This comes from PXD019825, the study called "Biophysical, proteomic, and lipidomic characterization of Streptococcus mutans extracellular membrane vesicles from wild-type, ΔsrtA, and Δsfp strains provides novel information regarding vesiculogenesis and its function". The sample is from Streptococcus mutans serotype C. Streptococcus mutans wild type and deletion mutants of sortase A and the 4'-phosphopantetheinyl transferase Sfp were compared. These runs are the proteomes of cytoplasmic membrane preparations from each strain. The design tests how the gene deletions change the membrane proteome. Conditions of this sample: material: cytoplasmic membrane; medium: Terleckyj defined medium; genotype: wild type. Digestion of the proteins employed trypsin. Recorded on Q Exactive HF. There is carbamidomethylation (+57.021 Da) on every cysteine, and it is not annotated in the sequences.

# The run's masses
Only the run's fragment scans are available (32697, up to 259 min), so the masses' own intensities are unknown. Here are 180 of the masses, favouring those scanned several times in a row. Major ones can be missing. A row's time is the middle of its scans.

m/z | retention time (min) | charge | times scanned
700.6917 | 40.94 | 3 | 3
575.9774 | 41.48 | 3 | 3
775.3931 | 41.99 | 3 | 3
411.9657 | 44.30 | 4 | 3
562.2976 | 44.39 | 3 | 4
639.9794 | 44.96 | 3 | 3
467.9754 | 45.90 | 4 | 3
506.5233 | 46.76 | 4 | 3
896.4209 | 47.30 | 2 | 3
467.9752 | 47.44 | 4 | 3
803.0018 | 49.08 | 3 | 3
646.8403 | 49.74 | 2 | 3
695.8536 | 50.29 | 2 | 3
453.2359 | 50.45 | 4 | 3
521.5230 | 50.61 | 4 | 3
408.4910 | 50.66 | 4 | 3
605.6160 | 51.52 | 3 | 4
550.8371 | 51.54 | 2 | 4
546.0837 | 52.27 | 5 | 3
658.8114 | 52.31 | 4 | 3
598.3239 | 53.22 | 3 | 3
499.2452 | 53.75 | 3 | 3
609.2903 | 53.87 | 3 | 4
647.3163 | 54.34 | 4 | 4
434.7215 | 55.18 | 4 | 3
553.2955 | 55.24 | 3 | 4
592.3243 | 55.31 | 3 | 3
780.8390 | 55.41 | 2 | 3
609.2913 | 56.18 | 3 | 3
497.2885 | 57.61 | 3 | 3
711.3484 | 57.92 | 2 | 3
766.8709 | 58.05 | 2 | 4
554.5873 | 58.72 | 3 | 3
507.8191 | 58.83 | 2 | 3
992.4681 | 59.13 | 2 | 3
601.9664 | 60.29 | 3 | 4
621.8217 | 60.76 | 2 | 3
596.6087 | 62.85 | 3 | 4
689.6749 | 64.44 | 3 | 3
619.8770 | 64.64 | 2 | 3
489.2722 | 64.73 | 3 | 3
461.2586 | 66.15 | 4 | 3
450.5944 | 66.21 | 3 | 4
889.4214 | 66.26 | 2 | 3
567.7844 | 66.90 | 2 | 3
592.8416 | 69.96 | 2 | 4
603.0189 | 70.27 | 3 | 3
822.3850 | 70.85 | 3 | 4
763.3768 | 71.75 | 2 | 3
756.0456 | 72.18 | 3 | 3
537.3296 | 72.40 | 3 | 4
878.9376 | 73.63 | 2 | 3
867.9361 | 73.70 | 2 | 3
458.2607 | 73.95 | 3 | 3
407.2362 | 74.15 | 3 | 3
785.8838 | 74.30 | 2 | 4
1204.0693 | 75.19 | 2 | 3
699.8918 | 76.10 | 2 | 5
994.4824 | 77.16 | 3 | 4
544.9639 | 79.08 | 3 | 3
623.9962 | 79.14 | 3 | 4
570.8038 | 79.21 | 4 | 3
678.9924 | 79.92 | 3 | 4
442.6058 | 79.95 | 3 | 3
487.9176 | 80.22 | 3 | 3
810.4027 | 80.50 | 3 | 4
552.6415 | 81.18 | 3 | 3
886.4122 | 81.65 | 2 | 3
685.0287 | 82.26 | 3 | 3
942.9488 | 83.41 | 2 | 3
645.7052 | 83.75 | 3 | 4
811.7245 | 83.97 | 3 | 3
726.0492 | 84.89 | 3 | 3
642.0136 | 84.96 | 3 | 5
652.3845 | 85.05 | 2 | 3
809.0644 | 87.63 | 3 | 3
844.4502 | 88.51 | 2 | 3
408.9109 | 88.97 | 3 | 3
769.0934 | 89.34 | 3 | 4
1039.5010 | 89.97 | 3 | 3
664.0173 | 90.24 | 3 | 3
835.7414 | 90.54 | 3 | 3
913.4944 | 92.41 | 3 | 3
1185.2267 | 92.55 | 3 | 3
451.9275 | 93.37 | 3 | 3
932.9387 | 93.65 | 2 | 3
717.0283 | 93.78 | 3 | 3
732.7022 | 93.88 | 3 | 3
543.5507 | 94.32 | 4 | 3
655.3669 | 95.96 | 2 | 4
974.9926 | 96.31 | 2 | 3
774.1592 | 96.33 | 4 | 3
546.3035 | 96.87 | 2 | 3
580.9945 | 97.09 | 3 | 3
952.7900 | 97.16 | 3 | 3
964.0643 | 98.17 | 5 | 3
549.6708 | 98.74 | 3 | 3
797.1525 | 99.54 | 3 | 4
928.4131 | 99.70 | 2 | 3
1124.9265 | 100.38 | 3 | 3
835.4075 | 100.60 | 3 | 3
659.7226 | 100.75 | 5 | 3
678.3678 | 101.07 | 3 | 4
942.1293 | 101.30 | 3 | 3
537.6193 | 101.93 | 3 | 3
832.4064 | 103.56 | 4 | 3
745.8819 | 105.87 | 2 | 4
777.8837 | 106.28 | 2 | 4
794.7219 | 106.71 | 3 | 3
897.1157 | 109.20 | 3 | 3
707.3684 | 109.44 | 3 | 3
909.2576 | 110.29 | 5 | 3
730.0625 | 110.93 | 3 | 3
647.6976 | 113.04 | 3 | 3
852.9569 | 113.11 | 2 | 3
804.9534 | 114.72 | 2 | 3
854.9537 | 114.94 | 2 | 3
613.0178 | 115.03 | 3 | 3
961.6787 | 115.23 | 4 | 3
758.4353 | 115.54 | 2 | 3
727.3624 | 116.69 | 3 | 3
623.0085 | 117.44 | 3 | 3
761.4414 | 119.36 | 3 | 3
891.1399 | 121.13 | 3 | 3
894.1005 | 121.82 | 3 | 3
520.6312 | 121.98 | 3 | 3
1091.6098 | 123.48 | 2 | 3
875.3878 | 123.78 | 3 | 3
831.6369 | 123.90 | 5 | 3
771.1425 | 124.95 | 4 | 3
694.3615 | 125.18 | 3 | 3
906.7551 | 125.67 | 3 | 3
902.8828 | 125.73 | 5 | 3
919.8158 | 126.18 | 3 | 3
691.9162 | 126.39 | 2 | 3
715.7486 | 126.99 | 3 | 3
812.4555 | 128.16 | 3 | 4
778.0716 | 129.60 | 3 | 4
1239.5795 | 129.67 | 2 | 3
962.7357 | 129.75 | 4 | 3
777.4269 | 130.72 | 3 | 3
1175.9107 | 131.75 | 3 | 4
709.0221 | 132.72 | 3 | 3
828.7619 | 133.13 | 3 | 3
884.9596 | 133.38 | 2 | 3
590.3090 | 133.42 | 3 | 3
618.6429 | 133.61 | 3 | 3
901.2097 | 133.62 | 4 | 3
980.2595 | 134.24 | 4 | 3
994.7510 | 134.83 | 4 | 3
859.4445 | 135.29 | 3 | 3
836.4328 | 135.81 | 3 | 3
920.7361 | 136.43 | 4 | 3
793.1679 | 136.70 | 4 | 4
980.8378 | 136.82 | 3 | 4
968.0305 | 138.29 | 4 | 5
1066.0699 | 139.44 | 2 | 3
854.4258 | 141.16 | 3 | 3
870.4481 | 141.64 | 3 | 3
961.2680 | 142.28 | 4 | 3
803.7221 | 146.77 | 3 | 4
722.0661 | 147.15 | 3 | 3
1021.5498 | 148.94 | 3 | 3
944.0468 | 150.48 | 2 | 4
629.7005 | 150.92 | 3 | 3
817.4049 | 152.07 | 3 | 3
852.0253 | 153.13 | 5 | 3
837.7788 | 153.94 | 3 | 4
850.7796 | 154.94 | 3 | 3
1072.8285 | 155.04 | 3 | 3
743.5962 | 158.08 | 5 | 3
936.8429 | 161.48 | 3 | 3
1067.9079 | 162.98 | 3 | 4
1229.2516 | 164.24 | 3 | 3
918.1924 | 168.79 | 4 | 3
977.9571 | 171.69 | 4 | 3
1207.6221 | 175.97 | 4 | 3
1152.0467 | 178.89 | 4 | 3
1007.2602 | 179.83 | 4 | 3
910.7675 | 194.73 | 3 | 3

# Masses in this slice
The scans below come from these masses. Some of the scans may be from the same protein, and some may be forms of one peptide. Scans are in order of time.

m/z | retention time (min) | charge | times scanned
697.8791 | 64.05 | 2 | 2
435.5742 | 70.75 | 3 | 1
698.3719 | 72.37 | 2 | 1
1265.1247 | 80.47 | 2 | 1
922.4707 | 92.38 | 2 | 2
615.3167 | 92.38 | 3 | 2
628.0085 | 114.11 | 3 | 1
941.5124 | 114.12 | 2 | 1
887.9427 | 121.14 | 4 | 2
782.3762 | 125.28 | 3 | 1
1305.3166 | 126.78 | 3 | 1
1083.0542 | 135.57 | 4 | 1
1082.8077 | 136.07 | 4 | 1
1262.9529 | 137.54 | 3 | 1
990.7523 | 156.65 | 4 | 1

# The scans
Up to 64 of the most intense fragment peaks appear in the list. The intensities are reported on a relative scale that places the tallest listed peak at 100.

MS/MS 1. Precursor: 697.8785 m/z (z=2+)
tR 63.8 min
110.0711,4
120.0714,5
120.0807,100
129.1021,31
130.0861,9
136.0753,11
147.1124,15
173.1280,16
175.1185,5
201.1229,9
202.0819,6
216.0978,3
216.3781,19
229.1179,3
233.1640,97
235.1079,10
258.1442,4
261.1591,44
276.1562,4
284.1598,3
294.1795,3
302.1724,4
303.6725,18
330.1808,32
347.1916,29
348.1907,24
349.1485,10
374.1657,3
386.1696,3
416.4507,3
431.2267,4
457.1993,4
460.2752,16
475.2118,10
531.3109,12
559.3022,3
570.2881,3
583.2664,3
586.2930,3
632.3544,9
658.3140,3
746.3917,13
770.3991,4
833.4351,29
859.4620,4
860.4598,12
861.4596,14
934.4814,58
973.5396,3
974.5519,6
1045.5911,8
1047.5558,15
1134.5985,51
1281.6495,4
Shortlist: {"LFSLTSNTAIAEK": "99%"}
What each peak is: 120.0807 = imm(F), 129.1021 = y_1-H2O, 130.0861 = y_1-NH3, 147.1124 = y_1, 173.1280 = internal SL-CO, 201.1229 = internal SL, 202.0819 = internal SN, 216.0978 = internal NT, 233.1640 = a_2, 235.1079 = internal FS, 258.1442 = y_2-H2O, 261.1591 = b_2, 276.1562 = y_2, 284.1598 = internal SLT-H2O, 302.1724 = internal SLT, 330.1808 = b_3-H2O, 347.1916 = y_3, 348.1907 = b_3, 374.1657 = internal SNTA, 460.2752 = y_4, 531.3109 = y_5, 632.3544 = y_6, 833.4351 = y_8, 934.4814 = y_9, 1047.5558 = y_10, 1134.5985 = y_11

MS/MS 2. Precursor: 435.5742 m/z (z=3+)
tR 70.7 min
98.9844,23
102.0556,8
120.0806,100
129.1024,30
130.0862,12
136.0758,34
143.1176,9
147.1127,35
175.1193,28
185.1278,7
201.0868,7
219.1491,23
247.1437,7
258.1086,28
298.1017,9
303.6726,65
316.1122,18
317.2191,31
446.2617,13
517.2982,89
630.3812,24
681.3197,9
Shortlist: {"FVEEGLIAEGIK": "99%"}
What each peak is: 102.0556 = imm(E), 120.0806 = imm(F), 129.1024 = y_1-H2O, 130.0862 = y_1-NH3, 147.1127 = y_1, 185.1278 = internal IA, 201.0868 = internal AE, 219.1491 = a_2, 247.1437 = b_2, 258.1086 = internal AEG, 298.1017 = internal EEG-H2O, 316.1122 = internal EEG, 317.2191 = y_3, 446.2617 = y_4, 517.2982 = y_5, 630.3812 = y_6

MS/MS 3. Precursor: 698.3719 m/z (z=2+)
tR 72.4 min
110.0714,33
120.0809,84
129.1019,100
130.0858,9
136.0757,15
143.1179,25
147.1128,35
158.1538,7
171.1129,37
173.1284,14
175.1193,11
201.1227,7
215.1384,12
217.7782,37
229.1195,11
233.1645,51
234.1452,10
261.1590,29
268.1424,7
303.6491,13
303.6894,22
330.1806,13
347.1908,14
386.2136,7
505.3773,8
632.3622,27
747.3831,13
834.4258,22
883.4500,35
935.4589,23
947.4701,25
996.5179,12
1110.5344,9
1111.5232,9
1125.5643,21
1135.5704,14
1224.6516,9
Compared with scan 1, the neutral mass is about 0.99 Da heavier. The peaks in common include that scan's b_2, y_1, y_3 and y_6. Shifted by that mass: scan 1's y_8 to 834.4258, y_9 to 935.4589, y_11 to 1135.5704.
Shortlist: {"LFSLTSN[+0.9840]TAIAEK": "98%"}
What each peak is: 120.0809 = imm(F), 129.1019 = y_1-H2O, 130.0858 = y_1-NH3, 147.1128 = y_1, 173.1284 = internal SL-CO, 201.1227 = internal SL, 215.1384 = internal LT, 233.1645 = a_2, 261.1590 = b_2, 330.1806 = b_3-H2O, 347.1908 = y_3, 632.3622 = y_6, 747.3831 = y_7, 834.4258 = y_8, 935.4589 = y_9, 1135.5704 = y_11

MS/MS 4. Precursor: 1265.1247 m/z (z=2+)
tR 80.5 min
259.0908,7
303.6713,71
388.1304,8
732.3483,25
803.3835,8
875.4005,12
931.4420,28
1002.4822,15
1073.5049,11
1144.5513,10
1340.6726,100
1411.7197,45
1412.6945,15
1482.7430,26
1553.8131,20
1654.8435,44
Shortlist: {"AIEEEFGVTAAAPVAAAGAAGGEEAAAK": "90%"}
What each peak is: 259.0908 = internal EE, 388.1304 = internal EEE, 732.3483 = y_8, 803.3835 = y_9, 875.4005 = b_8, 931.4420 = y_11, 1002.4822 = y_12, 1073.5049 = y_13, 1144.5513 = y_14, 1340.6726 = y_16, 1411.7197 = y_17, 1482.7430 = y_18, 1654.8435 = y_20

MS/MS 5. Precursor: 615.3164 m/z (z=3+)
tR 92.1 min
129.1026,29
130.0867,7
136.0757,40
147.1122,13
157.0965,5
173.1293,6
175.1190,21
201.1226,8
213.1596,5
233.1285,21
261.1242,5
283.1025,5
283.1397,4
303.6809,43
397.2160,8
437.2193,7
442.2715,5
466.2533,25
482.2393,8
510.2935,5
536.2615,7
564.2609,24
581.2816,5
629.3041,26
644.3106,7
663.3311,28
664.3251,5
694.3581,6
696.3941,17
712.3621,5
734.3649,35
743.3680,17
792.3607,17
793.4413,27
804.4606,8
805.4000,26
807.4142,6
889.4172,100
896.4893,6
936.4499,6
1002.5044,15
Shortlist: {"ASANSVNVVIPYFGYSR": "99%"}
What each peak is: 136.0757 = imm(Y), 175.1190 = y_1, 482.2393 = y_4, 629.3041 = y_5, 743.3680 = b_8, 792.3607 = y_6, 889.4172 = y_7, 1002.5044 = y_8

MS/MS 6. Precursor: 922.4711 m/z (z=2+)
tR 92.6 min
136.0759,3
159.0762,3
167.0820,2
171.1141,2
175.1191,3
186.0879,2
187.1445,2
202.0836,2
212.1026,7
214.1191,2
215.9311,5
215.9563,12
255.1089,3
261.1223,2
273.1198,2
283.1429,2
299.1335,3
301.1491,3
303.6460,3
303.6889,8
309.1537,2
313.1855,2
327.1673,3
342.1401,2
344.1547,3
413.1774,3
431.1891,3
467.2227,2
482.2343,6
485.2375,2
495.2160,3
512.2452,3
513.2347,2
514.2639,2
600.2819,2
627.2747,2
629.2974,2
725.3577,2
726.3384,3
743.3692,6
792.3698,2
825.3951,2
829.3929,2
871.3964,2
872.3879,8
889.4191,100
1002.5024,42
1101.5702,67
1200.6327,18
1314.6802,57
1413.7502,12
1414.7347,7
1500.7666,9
The same neutral mass as scan 5, in a different charge state. The peaks in common include scan 5's b_8, y_1, y_4, y_5, y_6, y_7 and y_8.
Shortlist: {"ASANSVNVVIPYFGYSR": "99%"}
What each peak is: 136.0759 = imm(Y), 159.0762 = b_2, 175.1191 = y_1, 186.0879 = internal AN, 202.0836 = internal NS, 212.1026 = b_3-H2O, 214.1191 = internal VN, 255.1089 = internal SAN-H2O, 261.1223 = internal PY, 273.1198 = internal SAN, 301.1491 = internal NSV, 313.1855 = internal VNV, 344.1547 = b_4, 413.1774 = b_5-H2O, 431.1891 = b_5, 482.2343 = y_4, 512.2452 = b_6-H2O, 513.2347 = b_6-NH3, 627.2747 = b_7-NH3, 629.2974 = y_5, 725.3577 = b_8-H2O, 726.3384 = b_8-NH3, 743.3692 = b_8, 792.3698 = y_6, 825.3951 = b_9-NH3, 871.3964 = y_7-H2O, 872.3879 = y_7-NH3, 889.4191 = y_7, 1002.5024 = y_8, 1101.5702 = y_9, 1200.6327 = y_10, 1314.6802 = y_11, 1413.7502 = y_12, 1500.7666 = y_13

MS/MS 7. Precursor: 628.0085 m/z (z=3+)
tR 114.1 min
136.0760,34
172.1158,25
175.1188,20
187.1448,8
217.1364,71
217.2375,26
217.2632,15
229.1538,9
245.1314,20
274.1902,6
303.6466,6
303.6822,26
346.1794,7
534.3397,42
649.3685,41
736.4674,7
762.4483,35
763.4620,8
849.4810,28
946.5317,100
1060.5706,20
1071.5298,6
Shortlist: {"MIYTVTLNPSIDFIVR": "99%"}
What each peak is: 136.0760 = imm(Y), 175.1188 = y_1, 217.1364 = a_2, 245.1314 = b_2, 274.1902 = y_2, 534.3397 = y_4, 649.3685 = y_5, 762.4483 = y_6, 849.4810 = y_7, 946.5317 = y_8, 1060.5706 = y_9

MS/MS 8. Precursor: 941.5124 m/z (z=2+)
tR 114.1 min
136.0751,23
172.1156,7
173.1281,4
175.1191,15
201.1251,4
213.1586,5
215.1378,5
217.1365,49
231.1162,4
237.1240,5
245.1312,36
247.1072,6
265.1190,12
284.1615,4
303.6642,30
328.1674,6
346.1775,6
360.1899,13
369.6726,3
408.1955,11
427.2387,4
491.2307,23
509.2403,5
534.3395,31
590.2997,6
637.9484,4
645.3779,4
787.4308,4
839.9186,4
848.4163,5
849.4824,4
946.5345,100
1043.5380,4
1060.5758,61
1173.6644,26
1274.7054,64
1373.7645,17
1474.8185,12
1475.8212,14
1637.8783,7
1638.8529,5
The same neutral mass as scan 7, in a different charge state and at about the same time. The peaks in common include scan 7's b_2, y_1, y_4, y_7, y_8 and y_9.
Shortlist: {"MIYTVTLNPSIDFIVR": "99%"}
What each peak is: 136.0751 = imm(Y), 175.1191 = y_1, 213.1586 = internal IV, 215.1378 = internal TL, 217.1365 = a_2, 237.1240 = internal YT-CO, 245.1312 = b_2, 247.1072 = internal YT-H2O, 265.1190 = internal YT, 408.1955 = b_3, 491.2307 = b_4-H2O, 509.2403 = b_4, 534.3395 = y_4, 590.2997 = b_5-H2O, 849.4824 = y_7, 946.5345 = y_8, 1043.5380 = y_9-NH3, 1060.5758 = y_9, 1173.6644 = y_10, 1274.7054 = y_11, 1373.7645 = y_12, 1474.8185 = y_13, 1475.8212 = y_13 isotope, 1637.8783 = y_14

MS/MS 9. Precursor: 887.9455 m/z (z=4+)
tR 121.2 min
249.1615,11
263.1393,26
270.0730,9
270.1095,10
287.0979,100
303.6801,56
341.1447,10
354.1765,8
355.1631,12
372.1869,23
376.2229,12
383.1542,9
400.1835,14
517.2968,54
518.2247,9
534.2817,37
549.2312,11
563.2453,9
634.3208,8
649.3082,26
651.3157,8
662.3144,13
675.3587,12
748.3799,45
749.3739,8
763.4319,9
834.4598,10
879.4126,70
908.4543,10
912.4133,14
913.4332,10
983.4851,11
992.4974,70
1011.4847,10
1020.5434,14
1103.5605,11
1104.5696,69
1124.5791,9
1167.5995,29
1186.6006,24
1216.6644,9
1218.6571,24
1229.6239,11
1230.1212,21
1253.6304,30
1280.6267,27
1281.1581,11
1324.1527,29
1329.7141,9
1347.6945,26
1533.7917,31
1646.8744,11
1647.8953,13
Shortlist: {"GNDIYVIQSTSYPVNNHLWELLIMVDACKR": "99%"}
What each peak is: 263.1393 = internal YV, 270.0730 = b_3-NH3, 287.0979 = b_3, 372.1869 = a_4, 376.2229 = internal IYV, 383.1542 = b_4-NH3, 400.1835 = b_4, 534.2817 = y_4, 563.2453 = b_5, 634.3208 = a_6, 649.3082 = y_5, 662.3144 = b_6, 675.3587 = internal PVNNHL, 748.3799 = y_6, 879.4126 = y_7, 992.4974 = y_8, 1104.5696 = y_18++, 1218.6571 = y_10, 1229.6239 = y_20++, 1230.1212 = y_20++ isotope, 1329.7141 = y_11-H2O, 1347.6945 = y_11, 1533.7917 = y_12, 1646.8744 = y_13

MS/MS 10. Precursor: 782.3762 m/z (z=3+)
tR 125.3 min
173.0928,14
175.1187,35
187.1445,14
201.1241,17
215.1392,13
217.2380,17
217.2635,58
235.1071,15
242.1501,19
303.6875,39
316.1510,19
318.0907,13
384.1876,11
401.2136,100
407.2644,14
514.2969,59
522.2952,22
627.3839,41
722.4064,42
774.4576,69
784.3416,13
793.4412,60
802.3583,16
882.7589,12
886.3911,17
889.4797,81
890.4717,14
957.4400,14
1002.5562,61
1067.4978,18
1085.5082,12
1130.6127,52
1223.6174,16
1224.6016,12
Shortlist: {"WGVACGTATAFSDDLASIDFIK": "60%", "anything else": "40%"}
What each peak is: 407.2644 = y_3, 522.2952 = y_4, 722.4064 = y_6, 793.4412 = y_7, 886.3911 = b_9-H2O, 957.4400 = b_10-H2O, 1223.6174 = y_11

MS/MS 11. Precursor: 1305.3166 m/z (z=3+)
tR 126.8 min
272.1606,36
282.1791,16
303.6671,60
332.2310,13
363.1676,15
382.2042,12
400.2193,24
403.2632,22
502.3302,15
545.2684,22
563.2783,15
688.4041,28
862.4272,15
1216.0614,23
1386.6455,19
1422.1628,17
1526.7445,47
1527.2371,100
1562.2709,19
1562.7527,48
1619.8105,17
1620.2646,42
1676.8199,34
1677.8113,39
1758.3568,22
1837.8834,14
Shortlist: {"SLAQYLDAPIAIIDYAQDDDSSREEGYIIGEVAGKK": "90%"}
What each peak is: 272.1606 = b_3, 282.1791 = internal API, 332.2310 = y_3, 363.1676 = internal AQY, 382.2042 = b_4-H2O, 400.2193 = b_4, 403.2632 = y_4, 502.3302 = y_5, 545.2684 = b_5-H2O, 563.2783 = b_5, 688.4041 = y_7, 862.4272 = b_8, 1526.7445 = y_28++, 1527.2371 = y_28++ isotope, 1562.2709 = y_29++, 1619.8105 = y_30++

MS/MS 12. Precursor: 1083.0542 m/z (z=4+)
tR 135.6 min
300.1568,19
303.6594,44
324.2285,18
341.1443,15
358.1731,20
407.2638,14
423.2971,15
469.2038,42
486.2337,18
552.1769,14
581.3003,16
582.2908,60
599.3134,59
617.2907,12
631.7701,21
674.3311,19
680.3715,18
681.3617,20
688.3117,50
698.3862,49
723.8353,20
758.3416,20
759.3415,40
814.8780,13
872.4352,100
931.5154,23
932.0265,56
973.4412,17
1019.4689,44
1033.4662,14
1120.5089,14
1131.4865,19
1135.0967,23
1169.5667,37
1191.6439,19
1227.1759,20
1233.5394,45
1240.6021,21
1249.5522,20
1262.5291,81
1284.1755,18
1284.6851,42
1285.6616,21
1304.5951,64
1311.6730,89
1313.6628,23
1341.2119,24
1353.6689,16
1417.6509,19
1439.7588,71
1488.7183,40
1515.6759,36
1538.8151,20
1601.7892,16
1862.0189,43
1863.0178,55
Shortlist: {"QTGAQIVCDFEGQTLLDALDYQ[+0.9840]PLLVKPNNHELEAIFK": "30%", "anything else": "70%"}
What each peak is: 300.1568 = internal LDA, 324.2285 = internal PLL, 341.1443 = b_4-NH3, 358.1731 = b_4, 407.2638 = y_3, 423.2971 = internal PLLV, 469.2038 = b_5-NH3, 486.2337 = b_5, 552.1769 = internal CDFE, 581.3003 = b_6-H2O, 582.2908 = b_6-NH3, 599.3134 = b_6, 680.3715 = b_7-H2O, 681.3617 = b_7-NH3, 698.3862 = b_7, 931.5154 = y_16++, 973.4412 = b_9, 1120.5089 = b_10, 1135.0967 = y_19++, 1191.6439 = y_20++, 1227.1759 = y_21++, 1249.5522 = b_11, 1284.6851 = y_22++, 1311.6730 = y_11, 1341.2119 = y_23++, 1439.7588 = y_12, 1538.8151 = y_13, 1862.0189 = y_16, 1863.0178 = y_16 isotope

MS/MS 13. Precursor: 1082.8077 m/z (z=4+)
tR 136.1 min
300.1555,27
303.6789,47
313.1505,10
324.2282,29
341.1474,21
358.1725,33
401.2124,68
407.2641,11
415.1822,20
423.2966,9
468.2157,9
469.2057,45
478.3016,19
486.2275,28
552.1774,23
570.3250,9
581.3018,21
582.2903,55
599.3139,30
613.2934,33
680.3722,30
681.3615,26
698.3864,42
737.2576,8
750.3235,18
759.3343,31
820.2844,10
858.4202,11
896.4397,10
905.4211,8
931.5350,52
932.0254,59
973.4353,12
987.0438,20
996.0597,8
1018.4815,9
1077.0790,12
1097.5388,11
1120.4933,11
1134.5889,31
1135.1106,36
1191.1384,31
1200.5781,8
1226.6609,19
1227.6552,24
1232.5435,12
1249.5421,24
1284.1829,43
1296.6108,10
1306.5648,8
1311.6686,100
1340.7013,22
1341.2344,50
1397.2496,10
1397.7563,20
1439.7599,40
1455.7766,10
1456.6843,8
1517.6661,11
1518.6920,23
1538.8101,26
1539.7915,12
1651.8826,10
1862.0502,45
Shortlist: {"QTGAQIVCDFEGQTLLDALDYQPLLVKPNNHELEAIFK": "99%"}
What each peak is: 300.1555 = internal LDA, 324.2282 = internal PLL, 341.1474 = b_4-NH3, 358.1725 = b_4, 407.2641 = y_3, 415.1822 = internal DALD, 423.2966 = internal PLLV, 468.2157 = b_5-H2O, 469.2057 = b_5-NH3, 478.3016 = y_4, 486.2275 = b_5, 552.1774 = internal CDFE, 581.3018 = b_6-H2O, 582.2903 = b_6-NH3, 599.3139 = b_6, 680.3722 = b_7-H2O, 681.3615 = b_7-NH3, 698.3864 = b_7, 858.4202 = b_8, 931.5350 = y_16++, 973.4353 = b_9, 987.0438 = y_17-NH3++, 1077.0790 = y_18++, 1120.4933 = b_10, 1134.5889 = y_19++, 1191.1384 = y_20++, 1226.6609 = y_21++, 1232.5435 = b_11-NH3, 1249.5421 = b_11, 1284.1829 = y_22++, 1306.5648 = b_12, 1311.6686 = y_11, 1340.7013 = y_23++, 1397.2496 = y_24++, 1397.7563 = y_24++ isotope, 1439.7599 = y_12, 1517.6661 = b_14-H2O, 1538.8101 = y_13, 1862.0502 = y_16

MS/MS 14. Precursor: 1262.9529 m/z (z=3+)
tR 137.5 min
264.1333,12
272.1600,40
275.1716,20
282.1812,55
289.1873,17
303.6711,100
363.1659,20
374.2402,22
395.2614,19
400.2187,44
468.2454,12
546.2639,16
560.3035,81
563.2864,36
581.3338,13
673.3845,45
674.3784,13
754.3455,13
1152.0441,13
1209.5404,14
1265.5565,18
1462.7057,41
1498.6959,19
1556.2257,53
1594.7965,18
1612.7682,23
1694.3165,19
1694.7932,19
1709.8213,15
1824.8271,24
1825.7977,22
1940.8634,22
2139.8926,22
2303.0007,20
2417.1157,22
Compared with scan 11, this peptide measures about 127.09 Da lighter. The peaks in common include that scan's b_3, b_4 and b_5. Shifted by that mass, divided by the ion's charge: that scan's y_29++ to 1498.6959 (y_28++ here).
Shortlist: {"SLAQYLDAPIAIIDYAQ[+0.9840]DDDSSREEGYIIGEVAGK": "55%", "SLAQYLDAPIAIIDYAQDDDSSREEGYIIGEVAGK at M+1": "10%", "anything else": "35%"}
A deamidated peptide is hard to tell from a heavier isotope of the unmodified one.
What each peak is, assuming the first: 272.1600 = b_3, 275.1716 = y_3, 282.1812 = internal API, 363.1659 = internal AQY, 374.2402 = y_4, 395.2614 = internal PIAI, 400.2187 = b_4, 546.2639 = b_5-NH3, 560.3035 = y_6, 563.2864 = b_5, 673.3845 = y_7, 1209.5404 = y_22++, 1498.6959 = y_28++, 1556.2257 = y_29++, 1594.7965 = y_15, 1612.7682 = y_30++, 1694.3165 = y_31++, 1709.8213 = y_16, 1824.8271 = y_17, 2303.0007 = y_21

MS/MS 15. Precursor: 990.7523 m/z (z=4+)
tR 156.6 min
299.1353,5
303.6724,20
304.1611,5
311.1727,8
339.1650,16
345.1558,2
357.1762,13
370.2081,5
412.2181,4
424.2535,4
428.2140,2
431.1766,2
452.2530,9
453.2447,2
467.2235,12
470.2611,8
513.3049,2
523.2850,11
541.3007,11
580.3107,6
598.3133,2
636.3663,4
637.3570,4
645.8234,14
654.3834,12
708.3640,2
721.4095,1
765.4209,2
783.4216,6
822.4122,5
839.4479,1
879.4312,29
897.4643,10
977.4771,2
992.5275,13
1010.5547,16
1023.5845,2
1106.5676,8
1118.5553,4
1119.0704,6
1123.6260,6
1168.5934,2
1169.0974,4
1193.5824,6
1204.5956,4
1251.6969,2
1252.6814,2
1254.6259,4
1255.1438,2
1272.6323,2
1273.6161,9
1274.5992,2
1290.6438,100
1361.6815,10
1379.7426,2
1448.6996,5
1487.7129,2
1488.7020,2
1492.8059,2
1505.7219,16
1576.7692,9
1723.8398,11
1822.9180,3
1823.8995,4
Shortlist: {"EQVLALENILQQLSQDDTVVFAGSAPSNLGNQIYER": "99%"}
What each peak is: 299.1353 = internal PSN, 304.1611 = y_2, 339.1650 = b_3-H2O, 357.1762 = b_3, 370.2081 = internal LQQ, 412.2181 = internal PSNL, 428.2140 = internal ALEN, 431.1766 = internal DDTV, 452.2530 = b_4-H2O, 467.2235 = y_3, 470.2611 = b_4, 513.3049 = a_5, 523.2850 = b_5-H2O, 541.3007 = b_5, 580.3107 = y_4, 636.3663 = b_6-H2O, 637.3570 = b_6-NH3, 645.8234 = y_11++, 654.3834 = b_6, 708.3640 = y_5, 765.4209 = b_7-H2O, 783.4216 = b_7, 822.4122 = y_6, 879.4312 = y_7, 897.4643 = b_8, 992.5275 = y_8, 1010.5547 = b_9, 1106.5676 = y_9, 1123.6260 = b_10, 1193.5824 = y_10, 1251.6969 = b_11, 1272.6323 = y_11-H2O, 1273.6161 = y_11-NH3, 1290.6438 = y_11, 1361.6815 = y_12, 1379.7426 = b_12, 1448.6996 = y_13, 1487.7129 = y_14-H2O, 1488.7020 = y_14-NH3, 1505.7219 = y_14, 1576.7692 = y_15, 1723.8398 = y_16, 1822.9180 = y_17

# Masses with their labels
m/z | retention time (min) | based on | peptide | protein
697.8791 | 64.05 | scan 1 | LFSLTSNTAIAEK | prs2
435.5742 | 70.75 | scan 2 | FVEEGLIAEGIK | fxpB
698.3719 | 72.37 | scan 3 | LFSLTSN[+0.9840]TAIAEK | prs2
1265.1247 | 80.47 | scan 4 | AIEEEFGVTAAAPVAAAGAAGGEEAAAK | rplL
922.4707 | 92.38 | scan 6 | ASANSVNVVIPYFGYSR | prs2
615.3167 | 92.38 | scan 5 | ASANSVNVVIPYFGYSR | prs2
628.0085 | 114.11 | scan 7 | MIYTVTLNPSIDFIVR | fxpB
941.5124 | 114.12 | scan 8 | MIYTVTLNPSIDFIVR | fxpB
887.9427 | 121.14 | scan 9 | GNDIYVIQSTSYPVNNHLWELLIMVDACKR | prs2
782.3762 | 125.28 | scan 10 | WGVACGTATAFSDDLASIDFIK (uncertain) | fxpB, if the peptide is right
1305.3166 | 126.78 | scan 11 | SLAQYLDAPIAIIDYAQDDDSSREEGYIIGEVAGKK | prs2
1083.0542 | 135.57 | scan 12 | QTGAQIVCDFEGQTLLDALDYQ[+0.9840]PLLVKPNNHELEAIFK (only a guess) | fxpB, if the peptide is right
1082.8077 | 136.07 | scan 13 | QTGAQIVCDFEGQTLLDALDYQPLLVKPNNHELEAIFK | fxpB
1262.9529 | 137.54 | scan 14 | SLAQYLDAPIAIIDYAQ[+0.9840]DDDSSREEGYIIGEVAGK (uncertain) | prs2, if the peptide is right
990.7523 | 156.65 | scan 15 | EQVLALENILQQLSQDDTVVFAGSAPSNLGNQIYER | fxpB

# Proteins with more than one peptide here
- Scans 1, 3, 5, 6, 9 and 11: 4 peptides of Putative ribose-phosphate pyrophosphokinase 2 (prs2, Q8DU94). These scans cover residues 12-24, 56-102 and 186-221 of its 326 residues. Scan 14 may belong here too.
- Scans 2, 7, 8, 13 and 15: 4 peptides of Tagatose-6-phosphate kinase (fxpB, Q8KWU0). These scans cover residues 1-16, 66-77, 111-146 and 153-190 of its 303 residues. Scans 10 and 12 may belong here too.